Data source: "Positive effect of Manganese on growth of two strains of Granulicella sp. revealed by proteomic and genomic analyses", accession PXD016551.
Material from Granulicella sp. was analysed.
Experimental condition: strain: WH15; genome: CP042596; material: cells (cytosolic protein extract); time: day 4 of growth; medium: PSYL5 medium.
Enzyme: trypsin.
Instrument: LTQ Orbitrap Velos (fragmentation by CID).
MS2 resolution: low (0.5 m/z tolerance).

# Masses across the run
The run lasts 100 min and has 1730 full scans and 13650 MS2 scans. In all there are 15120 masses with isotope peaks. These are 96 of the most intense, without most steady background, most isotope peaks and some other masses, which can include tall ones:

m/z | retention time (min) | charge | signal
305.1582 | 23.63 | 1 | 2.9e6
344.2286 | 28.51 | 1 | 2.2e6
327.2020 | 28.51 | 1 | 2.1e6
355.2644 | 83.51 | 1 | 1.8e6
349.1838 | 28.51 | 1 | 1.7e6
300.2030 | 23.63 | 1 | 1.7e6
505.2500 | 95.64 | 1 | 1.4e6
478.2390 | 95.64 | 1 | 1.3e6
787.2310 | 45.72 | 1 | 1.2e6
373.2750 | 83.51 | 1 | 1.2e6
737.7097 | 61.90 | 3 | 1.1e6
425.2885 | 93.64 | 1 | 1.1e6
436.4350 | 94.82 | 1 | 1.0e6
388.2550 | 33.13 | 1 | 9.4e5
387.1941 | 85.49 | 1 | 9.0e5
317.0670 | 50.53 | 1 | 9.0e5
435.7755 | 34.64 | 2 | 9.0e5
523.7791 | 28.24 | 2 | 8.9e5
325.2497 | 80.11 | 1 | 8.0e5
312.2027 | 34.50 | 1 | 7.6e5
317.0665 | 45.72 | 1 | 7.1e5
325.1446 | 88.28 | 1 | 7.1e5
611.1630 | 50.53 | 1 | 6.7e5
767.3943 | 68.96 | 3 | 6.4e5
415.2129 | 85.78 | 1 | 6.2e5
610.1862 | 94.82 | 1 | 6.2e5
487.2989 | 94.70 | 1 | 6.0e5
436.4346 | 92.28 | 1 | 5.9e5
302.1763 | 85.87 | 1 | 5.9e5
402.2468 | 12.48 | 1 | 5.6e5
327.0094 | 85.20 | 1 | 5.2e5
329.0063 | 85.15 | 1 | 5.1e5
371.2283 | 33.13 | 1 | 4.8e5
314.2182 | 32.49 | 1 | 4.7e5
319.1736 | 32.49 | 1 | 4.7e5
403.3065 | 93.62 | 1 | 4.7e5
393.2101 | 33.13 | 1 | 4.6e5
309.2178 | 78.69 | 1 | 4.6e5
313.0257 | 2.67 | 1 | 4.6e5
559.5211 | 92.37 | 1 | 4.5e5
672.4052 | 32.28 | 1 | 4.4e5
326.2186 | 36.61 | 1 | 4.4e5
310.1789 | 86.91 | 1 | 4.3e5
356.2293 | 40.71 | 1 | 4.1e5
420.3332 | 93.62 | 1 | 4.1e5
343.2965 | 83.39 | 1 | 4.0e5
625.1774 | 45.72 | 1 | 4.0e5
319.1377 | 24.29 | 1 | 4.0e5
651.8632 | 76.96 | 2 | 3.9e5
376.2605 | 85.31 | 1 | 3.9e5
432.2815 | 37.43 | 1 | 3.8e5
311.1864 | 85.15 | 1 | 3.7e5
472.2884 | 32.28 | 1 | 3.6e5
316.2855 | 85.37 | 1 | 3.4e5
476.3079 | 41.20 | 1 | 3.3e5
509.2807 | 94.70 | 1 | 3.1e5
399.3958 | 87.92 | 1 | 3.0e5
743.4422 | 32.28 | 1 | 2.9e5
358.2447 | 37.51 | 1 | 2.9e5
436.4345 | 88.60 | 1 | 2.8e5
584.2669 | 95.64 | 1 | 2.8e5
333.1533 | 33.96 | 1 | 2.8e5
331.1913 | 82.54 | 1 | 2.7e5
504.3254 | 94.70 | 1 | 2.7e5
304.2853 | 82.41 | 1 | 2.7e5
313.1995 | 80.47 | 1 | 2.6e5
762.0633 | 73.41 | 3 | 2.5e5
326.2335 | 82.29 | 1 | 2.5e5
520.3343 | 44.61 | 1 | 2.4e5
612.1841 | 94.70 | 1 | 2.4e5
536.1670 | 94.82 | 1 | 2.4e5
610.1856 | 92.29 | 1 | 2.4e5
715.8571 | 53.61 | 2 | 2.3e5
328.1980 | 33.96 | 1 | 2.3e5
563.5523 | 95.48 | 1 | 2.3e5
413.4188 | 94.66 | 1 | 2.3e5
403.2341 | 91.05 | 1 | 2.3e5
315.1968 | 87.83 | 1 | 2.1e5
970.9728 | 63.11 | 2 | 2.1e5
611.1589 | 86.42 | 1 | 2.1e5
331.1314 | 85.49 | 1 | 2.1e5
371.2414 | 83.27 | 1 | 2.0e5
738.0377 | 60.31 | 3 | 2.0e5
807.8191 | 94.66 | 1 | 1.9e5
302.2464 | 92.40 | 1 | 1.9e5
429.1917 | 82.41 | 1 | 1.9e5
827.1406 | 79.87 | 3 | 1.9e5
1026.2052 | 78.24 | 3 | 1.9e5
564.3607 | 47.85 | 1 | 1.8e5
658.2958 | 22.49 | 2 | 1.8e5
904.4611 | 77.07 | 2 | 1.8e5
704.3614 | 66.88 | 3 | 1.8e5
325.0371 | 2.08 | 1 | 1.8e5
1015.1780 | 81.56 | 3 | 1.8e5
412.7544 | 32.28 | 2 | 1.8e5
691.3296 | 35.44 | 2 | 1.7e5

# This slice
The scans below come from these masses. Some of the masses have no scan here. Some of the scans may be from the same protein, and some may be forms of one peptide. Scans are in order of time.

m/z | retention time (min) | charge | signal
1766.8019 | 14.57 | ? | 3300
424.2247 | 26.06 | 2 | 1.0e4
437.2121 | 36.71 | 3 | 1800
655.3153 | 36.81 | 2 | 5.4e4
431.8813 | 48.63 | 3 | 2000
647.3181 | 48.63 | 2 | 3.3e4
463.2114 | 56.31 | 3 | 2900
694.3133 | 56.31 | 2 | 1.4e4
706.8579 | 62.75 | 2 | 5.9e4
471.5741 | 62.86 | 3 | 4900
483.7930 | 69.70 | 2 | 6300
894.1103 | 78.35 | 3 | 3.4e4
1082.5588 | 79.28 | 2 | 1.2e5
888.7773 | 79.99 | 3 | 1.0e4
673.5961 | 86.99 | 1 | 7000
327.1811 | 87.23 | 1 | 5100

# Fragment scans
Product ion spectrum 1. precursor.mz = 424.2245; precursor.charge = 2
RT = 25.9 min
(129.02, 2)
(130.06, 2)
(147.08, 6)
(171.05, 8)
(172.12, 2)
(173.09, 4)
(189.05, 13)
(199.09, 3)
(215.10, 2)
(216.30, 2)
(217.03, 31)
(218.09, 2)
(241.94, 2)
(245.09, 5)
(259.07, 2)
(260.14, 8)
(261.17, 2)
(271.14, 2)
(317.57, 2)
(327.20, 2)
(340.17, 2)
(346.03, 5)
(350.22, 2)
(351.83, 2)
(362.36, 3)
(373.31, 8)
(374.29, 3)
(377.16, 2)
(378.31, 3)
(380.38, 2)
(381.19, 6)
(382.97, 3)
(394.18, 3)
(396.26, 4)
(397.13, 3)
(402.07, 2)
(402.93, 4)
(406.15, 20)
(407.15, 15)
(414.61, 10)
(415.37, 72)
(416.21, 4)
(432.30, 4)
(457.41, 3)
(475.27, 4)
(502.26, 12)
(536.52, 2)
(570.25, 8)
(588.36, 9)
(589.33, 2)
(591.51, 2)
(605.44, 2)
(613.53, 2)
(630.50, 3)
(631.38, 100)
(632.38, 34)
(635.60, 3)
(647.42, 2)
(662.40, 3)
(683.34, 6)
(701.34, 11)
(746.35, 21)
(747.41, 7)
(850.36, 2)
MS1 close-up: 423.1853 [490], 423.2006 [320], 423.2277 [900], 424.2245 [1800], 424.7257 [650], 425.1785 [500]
Interpretation: TDEEILK
ID confidence: 0.99
Alternatives: none
Source protein: DNA-directed RNA polymerase subunit beta (rpoB, A0A4Q0T5U3, Granulicella sibirica)
Identified fragments: y1-17 (130.06); y1 (147.08); a2 (189.05); b2-18 (199.09); b2 (217.03); y2 (260.14); b3 (346.03); y3 (373.31); parent-18^2 (415.37); b4 (475.27); y4 (502.26); b5-18 (570.25); b5 (588.36); b5+i (589.33); y5 (631.38); y5+i (632.38); b6-18 (683.34); b6 (701.34); y6 (746.35); y6+i (747.41)

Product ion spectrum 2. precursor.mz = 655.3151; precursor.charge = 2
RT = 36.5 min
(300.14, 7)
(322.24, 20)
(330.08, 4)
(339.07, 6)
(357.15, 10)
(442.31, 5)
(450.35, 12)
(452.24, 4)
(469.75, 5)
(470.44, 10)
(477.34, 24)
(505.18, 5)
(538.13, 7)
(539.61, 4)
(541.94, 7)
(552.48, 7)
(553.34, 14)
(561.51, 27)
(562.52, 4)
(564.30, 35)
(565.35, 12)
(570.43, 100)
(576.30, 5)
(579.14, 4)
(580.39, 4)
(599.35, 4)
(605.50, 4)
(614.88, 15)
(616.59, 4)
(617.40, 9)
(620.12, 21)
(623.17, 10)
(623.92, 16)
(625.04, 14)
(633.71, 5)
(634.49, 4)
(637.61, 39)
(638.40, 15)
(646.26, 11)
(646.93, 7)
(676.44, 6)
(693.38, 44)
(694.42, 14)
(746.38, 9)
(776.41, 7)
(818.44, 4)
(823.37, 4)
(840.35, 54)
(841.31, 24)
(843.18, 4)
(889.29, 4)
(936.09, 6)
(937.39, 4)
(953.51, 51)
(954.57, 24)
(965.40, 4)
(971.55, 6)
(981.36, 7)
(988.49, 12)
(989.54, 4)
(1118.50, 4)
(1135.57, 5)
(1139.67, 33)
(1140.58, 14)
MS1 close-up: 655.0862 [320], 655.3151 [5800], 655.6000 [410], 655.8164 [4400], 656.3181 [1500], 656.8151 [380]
Interpretation: AVGELM[+15.9949]ENQFR
ID confidence: 0.99
Alternatives: none
Source protein: DNA-directed RNA polymerase subunit beta (rpoB, A0A4Q0T5U3, Granulicella sibirica)
Identified fragments: y2 (322.24); b4 (357.15); a5 (442.31); y3 (450.35); b5-18 (452.24); b5 (470.44); y7^2 (477.34); y8^2 (541.94); y9-18^2 (561.51); y4 (564.30); y4+i (565.35); y9^2 (570.43); b6-18 (599.35); b6 (617.40); y10^2 (620.12); parent-18^2 (646.26); y5-17 (676.44); y5 (693.38); y5+i (694.42); b7 (746.38); y6-17 (823.37); y6 (840.35); y6+i (841.31); y7 (953.51); y7+i (954.57); b9-17 (971.55); b9 (988.49); b9+i (989.54); b10-17 (1118.50); b10 (1135.57); y9 (1139.67); y9+i (1140.58)

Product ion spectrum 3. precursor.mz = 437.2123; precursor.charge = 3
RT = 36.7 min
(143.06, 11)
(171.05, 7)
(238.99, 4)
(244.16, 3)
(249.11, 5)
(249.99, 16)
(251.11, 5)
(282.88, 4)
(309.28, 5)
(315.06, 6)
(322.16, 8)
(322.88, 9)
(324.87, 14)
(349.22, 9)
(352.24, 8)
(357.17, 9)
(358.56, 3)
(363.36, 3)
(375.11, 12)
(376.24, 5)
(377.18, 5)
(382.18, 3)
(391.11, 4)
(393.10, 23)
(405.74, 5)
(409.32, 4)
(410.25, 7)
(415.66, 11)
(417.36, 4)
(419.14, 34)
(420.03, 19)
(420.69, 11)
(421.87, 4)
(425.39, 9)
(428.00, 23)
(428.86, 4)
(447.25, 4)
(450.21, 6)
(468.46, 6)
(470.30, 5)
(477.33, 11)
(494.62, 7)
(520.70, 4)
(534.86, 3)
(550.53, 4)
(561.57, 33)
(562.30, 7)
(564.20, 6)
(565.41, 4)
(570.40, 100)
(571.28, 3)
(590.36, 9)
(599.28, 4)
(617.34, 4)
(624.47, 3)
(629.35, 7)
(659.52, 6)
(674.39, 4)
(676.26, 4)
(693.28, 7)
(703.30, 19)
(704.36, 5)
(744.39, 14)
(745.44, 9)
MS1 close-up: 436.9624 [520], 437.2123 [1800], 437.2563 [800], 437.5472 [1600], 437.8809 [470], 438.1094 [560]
The same neutral mass as scan 2, in a different charge state and at about the same time. Recurring here: that scan's b5, b6, y2, y3, y4, y5, y7^2 and y9^2.
Interpretation: AVGELM[+15.9949]ENQFR
ID confidence: 0.99
Alternatives: none
Source protein: DNA-directed RNA polymerase subunit beta (rpoB, A0A4Q0T5U3, Granulicella sibirica)
Identified fragments: a2 (143.06); b2 (171.05); y2 (322.16); b4 (357.17); y6^2 (420.69); y3 (450.21); b5 (470.30); y7^2 (477.33); y9-18^2 or y9-17^2 (561.57); y4 (564.20); y9^2 (570.40); b6 (617.34); y5 (693.28)

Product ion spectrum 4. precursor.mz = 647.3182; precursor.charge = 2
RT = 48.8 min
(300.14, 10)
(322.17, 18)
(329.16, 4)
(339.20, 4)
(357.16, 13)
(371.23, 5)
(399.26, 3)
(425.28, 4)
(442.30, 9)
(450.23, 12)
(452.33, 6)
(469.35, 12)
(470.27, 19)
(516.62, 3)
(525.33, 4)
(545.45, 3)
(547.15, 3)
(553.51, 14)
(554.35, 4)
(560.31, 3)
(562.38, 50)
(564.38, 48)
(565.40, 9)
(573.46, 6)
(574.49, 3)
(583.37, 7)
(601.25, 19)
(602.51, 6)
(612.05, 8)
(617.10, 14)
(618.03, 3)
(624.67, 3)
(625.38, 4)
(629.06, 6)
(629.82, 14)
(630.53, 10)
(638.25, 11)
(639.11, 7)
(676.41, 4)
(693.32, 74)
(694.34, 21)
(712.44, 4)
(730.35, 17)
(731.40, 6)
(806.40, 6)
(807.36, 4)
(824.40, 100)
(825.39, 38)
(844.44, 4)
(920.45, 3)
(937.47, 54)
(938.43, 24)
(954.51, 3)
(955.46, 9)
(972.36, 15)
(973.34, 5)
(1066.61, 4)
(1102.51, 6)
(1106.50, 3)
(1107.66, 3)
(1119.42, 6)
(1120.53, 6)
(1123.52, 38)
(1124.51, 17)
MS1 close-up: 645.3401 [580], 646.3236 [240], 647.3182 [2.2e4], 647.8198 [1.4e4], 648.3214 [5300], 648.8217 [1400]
Against scan 3, the neutral mass is about 15.99 Da lighter. Recurring here: scan 3's b4, b5, y2, y3, y4 and y5. Moved by the same mass, divided by the ion's charge: scan 3's b6 to 601.25, y7^2 to 469.35, y9^2 to 562.38.
Interpretation: AVGELMENQFR
ID confidence: 0.99
Alternatives: none
Source protein: DNA-directed RNA polymerase subunit beta (rpoB, A0A4Q0T5U3, Granulicella sibirica)
Identified fragments: y2 (322.17); a4 (329.16); b4-18 (339.20); b4 (357.16); a5 (442.30); y3 (450.23); b5-18 (452.33); y7^2 (469.35); b5 (470.27); y9^2 (562.38); y4 (564.38); y4+i (565.40); b6-18 (583.37); b6 (601.25); parent-18^2 (638.25); y5 (693.32); y5+i (694.34); b7-18 (712.44); b7 (730.35); b7+i (731.40); y6-18 (806.40); y6 (824.40); y6+i (825.39); b8 (844.44); y7-17 (920.45); y7 (937.47); y7+i (938.43); b9-18 (954.51); b9-17 (955.46); b9 (972.36); b9+i (973.34); y8 (1066.61); b10-17 (1102.51); y9-17 (1106.50); b10 (1119.42); y9 (1123.52); y9+i (1124.51)

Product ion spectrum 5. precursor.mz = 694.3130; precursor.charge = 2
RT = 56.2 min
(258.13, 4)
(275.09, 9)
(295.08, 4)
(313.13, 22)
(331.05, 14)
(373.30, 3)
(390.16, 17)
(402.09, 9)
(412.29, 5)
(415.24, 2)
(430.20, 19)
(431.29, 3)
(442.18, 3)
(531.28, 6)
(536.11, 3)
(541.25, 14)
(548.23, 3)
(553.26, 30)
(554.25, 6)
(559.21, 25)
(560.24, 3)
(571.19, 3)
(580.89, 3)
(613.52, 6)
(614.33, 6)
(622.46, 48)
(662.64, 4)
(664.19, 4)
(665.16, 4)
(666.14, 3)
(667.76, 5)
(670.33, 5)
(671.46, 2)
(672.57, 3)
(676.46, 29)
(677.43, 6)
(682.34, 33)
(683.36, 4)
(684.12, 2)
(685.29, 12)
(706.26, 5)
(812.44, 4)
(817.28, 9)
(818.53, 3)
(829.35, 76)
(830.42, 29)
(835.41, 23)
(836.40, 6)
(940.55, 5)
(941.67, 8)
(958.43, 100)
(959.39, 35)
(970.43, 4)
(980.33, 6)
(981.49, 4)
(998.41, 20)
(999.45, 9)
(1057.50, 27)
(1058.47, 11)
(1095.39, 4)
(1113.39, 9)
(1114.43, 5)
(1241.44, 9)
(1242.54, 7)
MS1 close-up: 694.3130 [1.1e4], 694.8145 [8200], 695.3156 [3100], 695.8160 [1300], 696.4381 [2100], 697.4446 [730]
Interpretation: GSWVEFEYDQK
ID confidence: 0.99
Alternatives: none
Source protein: DNA-directed RNA polymerase subunit beta (rpoB, A0A4Q0T5U3, Granulicella sibirica)
Identified fragments: y2-17 (258.13); y2 (275.09); b3-18 (313.13); b3 (331.05); y3 (390.16); b4-18 (412.29); y6^2 (415.24); b4 (430.20); b4+i (431.29); a5 (531.28); b5-18 (541.25); y4 (553.26); y4+i (554.25); b5 (559.21); b5+i (560.24); y9^2 (622.46); y5-18 (664.19); y5-17 (665.16); y5 (682.34); y5+i (683.36); parent-18^2 (685.29); b6 (706.26); b7-18 (817.28); y6 (829.35); y6+i (830.42); b7 (835.41); b7+i (836.40); y7 (958.43); y7+i (959.39); a8 (970.43); b8-18 (980.33); b8 (998.41); b8+i (999.45); y8 (1057.50); y8+i (1058.47); b9-18 (1095.39); b9 (1113.39); b9+i (1114.43); b10 (1241.44); b10+i (1242.54)

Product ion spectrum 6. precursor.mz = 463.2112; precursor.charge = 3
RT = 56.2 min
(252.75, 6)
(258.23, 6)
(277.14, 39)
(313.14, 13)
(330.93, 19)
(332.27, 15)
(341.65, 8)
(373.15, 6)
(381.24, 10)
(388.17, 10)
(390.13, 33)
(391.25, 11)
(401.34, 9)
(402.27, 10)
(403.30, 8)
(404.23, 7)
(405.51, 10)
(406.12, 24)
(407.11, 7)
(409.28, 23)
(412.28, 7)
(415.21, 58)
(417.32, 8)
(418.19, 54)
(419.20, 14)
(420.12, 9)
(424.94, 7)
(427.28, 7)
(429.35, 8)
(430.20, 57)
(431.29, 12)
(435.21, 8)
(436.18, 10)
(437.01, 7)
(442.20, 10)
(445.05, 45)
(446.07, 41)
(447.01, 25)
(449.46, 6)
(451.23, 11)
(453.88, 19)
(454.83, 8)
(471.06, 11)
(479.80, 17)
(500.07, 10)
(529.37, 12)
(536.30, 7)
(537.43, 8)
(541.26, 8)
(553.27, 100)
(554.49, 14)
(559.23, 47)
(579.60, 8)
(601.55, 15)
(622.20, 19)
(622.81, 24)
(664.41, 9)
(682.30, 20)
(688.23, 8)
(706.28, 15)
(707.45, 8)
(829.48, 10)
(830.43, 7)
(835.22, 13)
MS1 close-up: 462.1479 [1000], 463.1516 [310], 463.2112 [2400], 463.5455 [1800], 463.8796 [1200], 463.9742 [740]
Same neutral mass as scan 5, in a different charge state and at about the same time. Recurring here: that scan's b5, b6, y3, y4, y5, y6, y6^2 and y9^2.
Interpretation: GSWVEFEYDQK
ID confidence: 0.99
Alternatives: none
Source protein: DNA-directed RNA polymerase subunit beta (rpoB, A0A4Q0T5U3, Granulicella sibirica)
Identified fragments: y4^2 (277.14); b3-18 (313.14); y5^2 (341.65); y3-17 (373.15); y3 (390.13); y3+i (391.25); b7-18^2 (409.28); y6^2 (415.21); b7^2 (418.19); b4 (430.20); b4+i (431.29); y7^2 (479.80); y8^2 (529.37); y4-17 (536.30); b5-18 (541.26); y4 (553.27); b5 (559.23); y9^2 (622.20); y5 (682.30); b6-18 (688.23); b6 (706.28); b6+i (707.45); y6 (829.48); y6+i (830.43)

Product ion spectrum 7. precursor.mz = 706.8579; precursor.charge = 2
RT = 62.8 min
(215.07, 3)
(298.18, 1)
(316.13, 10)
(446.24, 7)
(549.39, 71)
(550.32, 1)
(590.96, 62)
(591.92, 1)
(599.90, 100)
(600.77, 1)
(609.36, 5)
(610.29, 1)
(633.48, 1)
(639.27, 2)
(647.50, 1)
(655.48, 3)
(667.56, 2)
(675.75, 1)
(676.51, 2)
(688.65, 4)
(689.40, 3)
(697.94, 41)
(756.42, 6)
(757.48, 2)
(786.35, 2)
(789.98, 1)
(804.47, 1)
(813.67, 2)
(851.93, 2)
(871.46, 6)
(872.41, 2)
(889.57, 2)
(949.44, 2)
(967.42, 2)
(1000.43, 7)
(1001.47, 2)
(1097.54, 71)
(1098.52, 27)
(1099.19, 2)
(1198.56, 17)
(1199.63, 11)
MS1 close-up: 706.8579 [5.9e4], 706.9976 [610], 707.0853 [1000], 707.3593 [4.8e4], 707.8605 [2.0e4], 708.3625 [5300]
Interpretation: TLTPEDFYGTIR
ID confidence: 0.99
Alternatives: none
Source protein: DNA-directed RNA polymerase subunit beta (rpoB, A0A4Q0T5U3, Granulicella sibirica)
Identified fragments: b2 (215.07); b3-18 (298.18); b3 (316.13); y4 (446.24); y9^2 (549.39); y10-18^2 (590.96); y10^2 (599.90); y5 (609.36); y5+i (610.29); b6-18 (639.27); parent-18^2 (697.94); y6 (756.42); y6+i (757.48); b7-18 (786.35); y7 (871.46); y7+i (872.41); b8-18 (949.44); b8 (967.42); y8 (1000.43); y8+i (1001.47); y9 (1097.54); y9+i (1098.52); y10 (1198.56); y10+i (1199.63)

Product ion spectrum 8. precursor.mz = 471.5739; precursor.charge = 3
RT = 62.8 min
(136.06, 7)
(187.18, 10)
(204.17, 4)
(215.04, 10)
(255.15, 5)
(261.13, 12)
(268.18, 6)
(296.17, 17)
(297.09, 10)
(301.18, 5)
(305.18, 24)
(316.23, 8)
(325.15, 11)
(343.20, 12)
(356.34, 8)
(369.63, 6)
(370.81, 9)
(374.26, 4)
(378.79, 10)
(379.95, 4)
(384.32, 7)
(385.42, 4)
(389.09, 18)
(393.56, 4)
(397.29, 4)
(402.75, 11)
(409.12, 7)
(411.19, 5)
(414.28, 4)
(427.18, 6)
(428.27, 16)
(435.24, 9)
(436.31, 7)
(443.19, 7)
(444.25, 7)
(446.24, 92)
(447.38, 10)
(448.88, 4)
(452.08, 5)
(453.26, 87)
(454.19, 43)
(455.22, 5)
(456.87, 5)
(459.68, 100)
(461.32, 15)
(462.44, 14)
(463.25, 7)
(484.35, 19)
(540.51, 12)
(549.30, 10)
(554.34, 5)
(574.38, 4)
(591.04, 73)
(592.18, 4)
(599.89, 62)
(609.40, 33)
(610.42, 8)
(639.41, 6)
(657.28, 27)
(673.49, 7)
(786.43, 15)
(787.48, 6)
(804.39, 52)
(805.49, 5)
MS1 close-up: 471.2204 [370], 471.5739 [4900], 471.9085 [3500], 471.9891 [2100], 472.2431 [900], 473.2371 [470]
The same neutral mass as scan 7, in a different charge state and at about the same time. The peaks in common include scan 7's b2, b3, y4, y5, y9^2 and y10^2.
Interpretation: TLTPEDFYGTIR
ID confidence: 0.99
Alternatives: none
Source protein: DNA-directed RNA polymerase subunit beta (rpoB, A0A4Q0T5U3, Granulicella sibirica)
Identified fragments: imm Y (136.06); a2 (187.18); b2 (215.04); y5^2 (305.18); b3 (316.23); y6^2 (378.79); y3 (389.09); b7^2 (402.75); y4-18 (428.27); y4 (446.24); y4+i (447.38); b8^2 (484.35); y9^2 (549.30); y10^2 (599.89); y5 (609.40); y5+i (610.42); b6 (657.28); b7 (804.39); b7+i (805.49)

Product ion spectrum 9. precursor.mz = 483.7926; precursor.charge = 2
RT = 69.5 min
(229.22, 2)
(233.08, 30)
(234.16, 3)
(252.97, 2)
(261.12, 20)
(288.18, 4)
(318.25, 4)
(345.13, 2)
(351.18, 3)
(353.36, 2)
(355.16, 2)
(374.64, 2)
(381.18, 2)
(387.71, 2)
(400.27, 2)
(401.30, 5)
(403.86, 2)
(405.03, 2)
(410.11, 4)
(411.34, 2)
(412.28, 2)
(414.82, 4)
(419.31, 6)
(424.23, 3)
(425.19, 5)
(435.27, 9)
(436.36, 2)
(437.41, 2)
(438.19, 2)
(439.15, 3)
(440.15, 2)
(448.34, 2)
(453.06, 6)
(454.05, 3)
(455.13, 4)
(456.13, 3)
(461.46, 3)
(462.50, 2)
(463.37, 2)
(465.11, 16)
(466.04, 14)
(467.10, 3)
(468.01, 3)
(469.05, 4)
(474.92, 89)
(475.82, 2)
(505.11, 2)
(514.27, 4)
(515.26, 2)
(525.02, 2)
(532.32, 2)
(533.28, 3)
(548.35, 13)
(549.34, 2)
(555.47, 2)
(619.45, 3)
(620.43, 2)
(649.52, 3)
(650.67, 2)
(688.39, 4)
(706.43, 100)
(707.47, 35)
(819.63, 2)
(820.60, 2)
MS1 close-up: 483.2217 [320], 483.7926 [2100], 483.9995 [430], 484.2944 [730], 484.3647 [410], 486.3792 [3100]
Interpretation: FLGTIFLR
ID confidence: 0.99
Alternatives: none
Source protein: DNA-directed RNA polymerase subunit beta (rpoB, A0A4Q0T5U3, Granulicella sibirica)
Identified fragments: a2 (233.08); b2 (261.12); y2 (288.18); b3 (318.25); b4 (419.31); y3 (435.27); y3+i (436.36); parent-18^2 (474.92); b5-18 (514.27); b5 (532.32); y4 (548.35); y4+i (549.34); y6-18 (688.39); y6 (706.43); y6+i (707.47)

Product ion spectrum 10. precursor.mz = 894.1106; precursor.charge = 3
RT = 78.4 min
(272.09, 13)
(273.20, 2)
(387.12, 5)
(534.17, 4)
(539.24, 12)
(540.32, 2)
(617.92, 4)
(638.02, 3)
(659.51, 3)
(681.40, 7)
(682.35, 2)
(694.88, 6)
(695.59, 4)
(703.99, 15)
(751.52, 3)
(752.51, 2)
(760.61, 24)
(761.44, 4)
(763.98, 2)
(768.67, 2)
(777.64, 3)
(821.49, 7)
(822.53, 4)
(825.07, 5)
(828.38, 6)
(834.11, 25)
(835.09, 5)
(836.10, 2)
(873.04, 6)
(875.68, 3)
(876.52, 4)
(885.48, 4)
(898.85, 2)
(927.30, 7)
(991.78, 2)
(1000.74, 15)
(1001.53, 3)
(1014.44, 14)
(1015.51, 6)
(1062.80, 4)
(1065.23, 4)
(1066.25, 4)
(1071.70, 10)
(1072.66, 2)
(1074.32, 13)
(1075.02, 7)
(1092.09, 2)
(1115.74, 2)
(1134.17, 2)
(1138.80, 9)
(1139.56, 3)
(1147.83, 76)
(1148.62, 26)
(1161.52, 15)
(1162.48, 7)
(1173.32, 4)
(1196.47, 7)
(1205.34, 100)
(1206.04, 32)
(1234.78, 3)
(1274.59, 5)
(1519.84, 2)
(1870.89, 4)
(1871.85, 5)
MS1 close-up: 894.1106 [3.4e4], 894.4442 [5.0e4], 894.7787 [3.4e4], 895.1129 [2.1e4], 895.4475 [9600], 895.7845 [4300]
Interpretation: LRPGDPPTLDTATALFEGM[+15.9949]FFDPR
ID confidence: 0.99
Alternatives: none
Source protein: DNA-directed RNA polymerase subunit beta (rpoB, A0A4Q0T5U3, Granulicella sibirica)
Identified fragments: y2 (272.09); y3 (387.12); y4 (534.17); b5 (539.24); b5+i (540.32); b12^2 (617.92); y10^2 (638.02); b13-18^2 (659.51); y5 (681.40); y5+i (682.35); b14-18^2 (694.88); b14^2 (703.99); b15^2 (760.61); b16-18^2 (825.07); y6 (828.38); b16^2 (834.11); y7 (885.48); b18^2 (927.30); b19^2 (1000.74); y8 (1014.44); y8+i (1015.51); y19^2 (1071.70); b20^2 (1074.32); b21-18^2 (1138.80); b21^2 (1147.83); y9 (1161.52); y9+i (1162.48); b22^2 (1205.34); y22^2 (1206.04); b12 (1234.78); y10 (1274.59); b15 (1519.84)

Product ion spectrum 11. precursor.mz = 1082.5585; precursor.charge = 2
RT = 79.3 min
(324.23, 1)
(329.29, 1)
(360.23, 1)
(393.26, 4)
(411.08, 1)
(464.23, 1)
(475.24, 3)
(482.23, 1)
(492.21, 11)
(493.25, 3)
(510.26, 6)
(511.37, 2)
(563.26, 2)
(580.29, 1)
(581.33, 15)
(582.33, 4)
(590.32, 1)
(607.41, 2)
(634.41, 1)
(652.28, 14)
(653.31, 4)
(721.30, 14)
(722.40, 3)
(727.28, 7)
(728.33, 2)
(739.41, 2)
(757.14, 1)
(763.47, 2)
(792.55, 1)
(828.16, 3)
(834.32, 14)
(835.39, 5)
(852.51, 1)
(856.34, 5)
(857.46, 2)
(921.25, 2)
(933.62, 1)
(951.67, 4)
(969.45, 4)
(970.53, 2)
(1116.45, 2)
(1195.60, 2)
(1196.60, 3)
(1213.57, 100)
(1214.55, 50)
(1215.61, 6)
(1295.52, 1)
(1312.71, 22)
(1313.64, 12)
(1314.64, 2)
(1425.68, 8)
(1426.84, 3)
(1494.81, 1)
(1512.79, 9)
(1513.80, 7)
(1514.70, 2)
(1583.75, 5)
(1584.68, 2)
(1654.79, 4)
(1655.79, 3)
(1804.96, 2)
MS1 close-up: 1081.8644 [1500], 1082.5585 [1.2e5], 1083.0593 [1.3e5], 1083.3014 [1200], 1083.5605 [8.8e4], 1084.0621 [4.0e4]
Interpretation: [-17.0265]-QLVSVAASLVPFLEHDDANR
ID confidence: 0.99
Alternatives: none
Source protein: DNA-directed RNA polymerase subunit beta (rpoB, A0A4Q0T5U3, Granulicella sibirica)
Identified fragments: b3 (324.23); y3 (360.23); b4-18 (393.26); y4 (475.24); b5-18 (492.21); b5 (510.26); b5+i (511.37); b6-18 (563.26); b6 (581.33); b6+i (582.33); y5 (590.32); y10^2 (607.41); b7 (652.28); b7+i (653.31); b8-18 (721.30); y6 (727.28); y6+i (728.33); b8 (739.41); y15^2 (828.16); b9-18 (834.32); b9 (852.51); y7 (856.34); y7+i (857.46); b10 (951.67); y8 (969.45); y8+i (970.53); y9 (1116.45); y10-17 (1196.60); y10 (1213.57); y10+i (1214.55); y11 (1312.71); y11+i (1313.64); y12 (1425.68); y12+i (1426.84); y13 (1512.79); y13+i (1513.80); y14 (1583.75); y14+i (1584.68); y15 (1654.79); y15+i (1655.79); b17 (1804.96)

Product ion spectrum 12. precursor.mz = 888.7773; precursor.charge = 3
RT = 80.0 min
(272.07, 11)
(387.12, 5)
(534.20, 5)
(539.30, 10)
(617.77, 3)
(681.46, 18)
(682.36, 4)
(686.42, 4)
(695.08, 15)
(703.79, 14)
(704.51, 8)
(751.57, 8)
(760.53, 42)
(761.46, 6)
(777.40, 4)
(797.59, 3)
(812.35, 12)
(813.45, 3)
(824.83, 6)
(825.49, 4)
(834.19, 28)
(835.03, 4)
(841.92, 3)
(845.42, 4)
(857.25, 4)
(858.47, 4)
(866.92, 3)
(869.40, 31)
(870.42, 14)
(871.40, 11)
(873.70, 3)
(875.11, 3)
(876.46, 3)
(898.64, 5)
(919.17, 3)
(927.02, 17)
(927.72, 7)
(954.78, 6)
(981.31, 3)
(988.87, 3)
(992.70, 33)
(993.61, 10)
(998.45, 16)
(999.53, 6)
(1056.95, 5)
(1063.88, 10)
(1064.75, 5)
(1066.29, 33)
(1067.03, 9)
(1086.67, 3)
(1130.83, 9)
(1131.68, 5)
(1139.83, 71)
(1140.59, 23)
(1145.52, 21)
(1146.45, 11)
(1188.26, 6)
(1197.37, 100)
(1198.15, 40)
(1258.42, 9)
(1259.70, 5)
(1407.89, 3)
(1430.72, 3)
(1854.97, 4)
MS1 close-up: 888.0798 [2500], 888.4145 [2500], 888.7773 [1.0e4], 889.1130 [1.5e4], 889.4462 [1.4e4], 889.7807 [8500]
Relative to scan 10, the neutral mass is about 16.00 Da lighter. Shared peaks include that scan's b14^2, b15^2, b16^2, b18^2, y2, y3, y4 and y5. Shifted by that mass, divided by the ion's charge: scan 10's b19^2 to 992.70, b20^2 to 1066.29, b21^2 to 1139.83, b22^2 to 1197.37, y6 to 812.35.
Interpretation: LRPGDPPTLDTATALFEGMFFDPR
ID confidence: 0.99
Alternatives: none
Source protein: DNA-directed RNA polymerase subunit beta (rpoB, A0A4Q0T5U3, Granulicella sibirica)
Identified fragments: y2 (272.07); y3 (387.12); y4 (534.20); b5 (539.30); b12^2 (617.77); y5 (681.46); y5+i (682.36); b14-18^2 (695.08); b14^2 (703.79); b15^2 (760.53); y6 (812.35); y6+i (813.45); b16^2 (834.19); y7 (869.40); y7+i (870.42); b17^2 (898.64); b18^2 (927.02); b19^2 (992.70); y8 (998.45); y8+i (999.53); y19^2 (1063.88); b20^2 (1066.29); b21-18^2 (1130.83); b21^2 (1139.83); y9 (1145.52); y9+i (1146.45); b22-18^2 (1188.26); b22^2 (1197.37); y10 (1258.42); y12 (1430.72)

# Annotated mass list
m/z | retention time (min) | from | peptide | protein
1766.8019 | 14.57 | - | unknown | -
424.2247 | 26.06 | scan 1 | TDEEILK | rpoB
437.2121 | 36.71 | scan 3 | AVGELM[+15.9949]ENQFR | rpoB
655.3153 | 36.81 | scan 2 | AVGELM[+15.9949]ENQFR | rpoB
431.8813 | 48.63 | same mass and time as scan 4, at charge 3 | AVGELMENQFR | rpoB
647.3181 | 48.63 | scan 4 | AVGELMENQFR | rpoB
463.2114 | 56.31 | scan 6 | GSWVEFEYDQK | rpoB
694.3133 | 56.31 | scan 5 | GSWVEFEYDQK | rpoB
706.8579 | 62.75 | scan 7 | TLTPEDFYGTIR | rpoB
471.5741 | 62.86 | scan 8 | TLTPEDFYGTIR | rpoB
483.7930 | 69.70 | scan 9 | FLGTIFLR | rpoB
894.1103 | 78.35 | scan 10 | LRPGDPPTLDTATALFEGM[+15.9949]FFDPR | rpoB
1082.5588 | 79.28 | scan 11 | [-17.0265]-QLVSVAASLVPFLEHDDANR | rpoB
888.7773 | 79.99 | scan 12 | LRPGDPPTLDTATALFEGMFFDPR | rpoB
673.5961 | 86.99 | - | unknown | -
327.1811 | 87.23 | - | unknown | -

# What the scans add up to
- Scans 1, 2, 3, 4, 5, 6, 7, 8, 9, 10, 11 and 12: 7 peptides of DNA-directed RNA polymerase subunit beta (rpoB, A0A4Q0T5U3, Granulicella sibirica). These scans cover residues 241-251, 264-271, 277-283, 435-458, 487-498, 523-533 and 770-789 of its 1490 residues.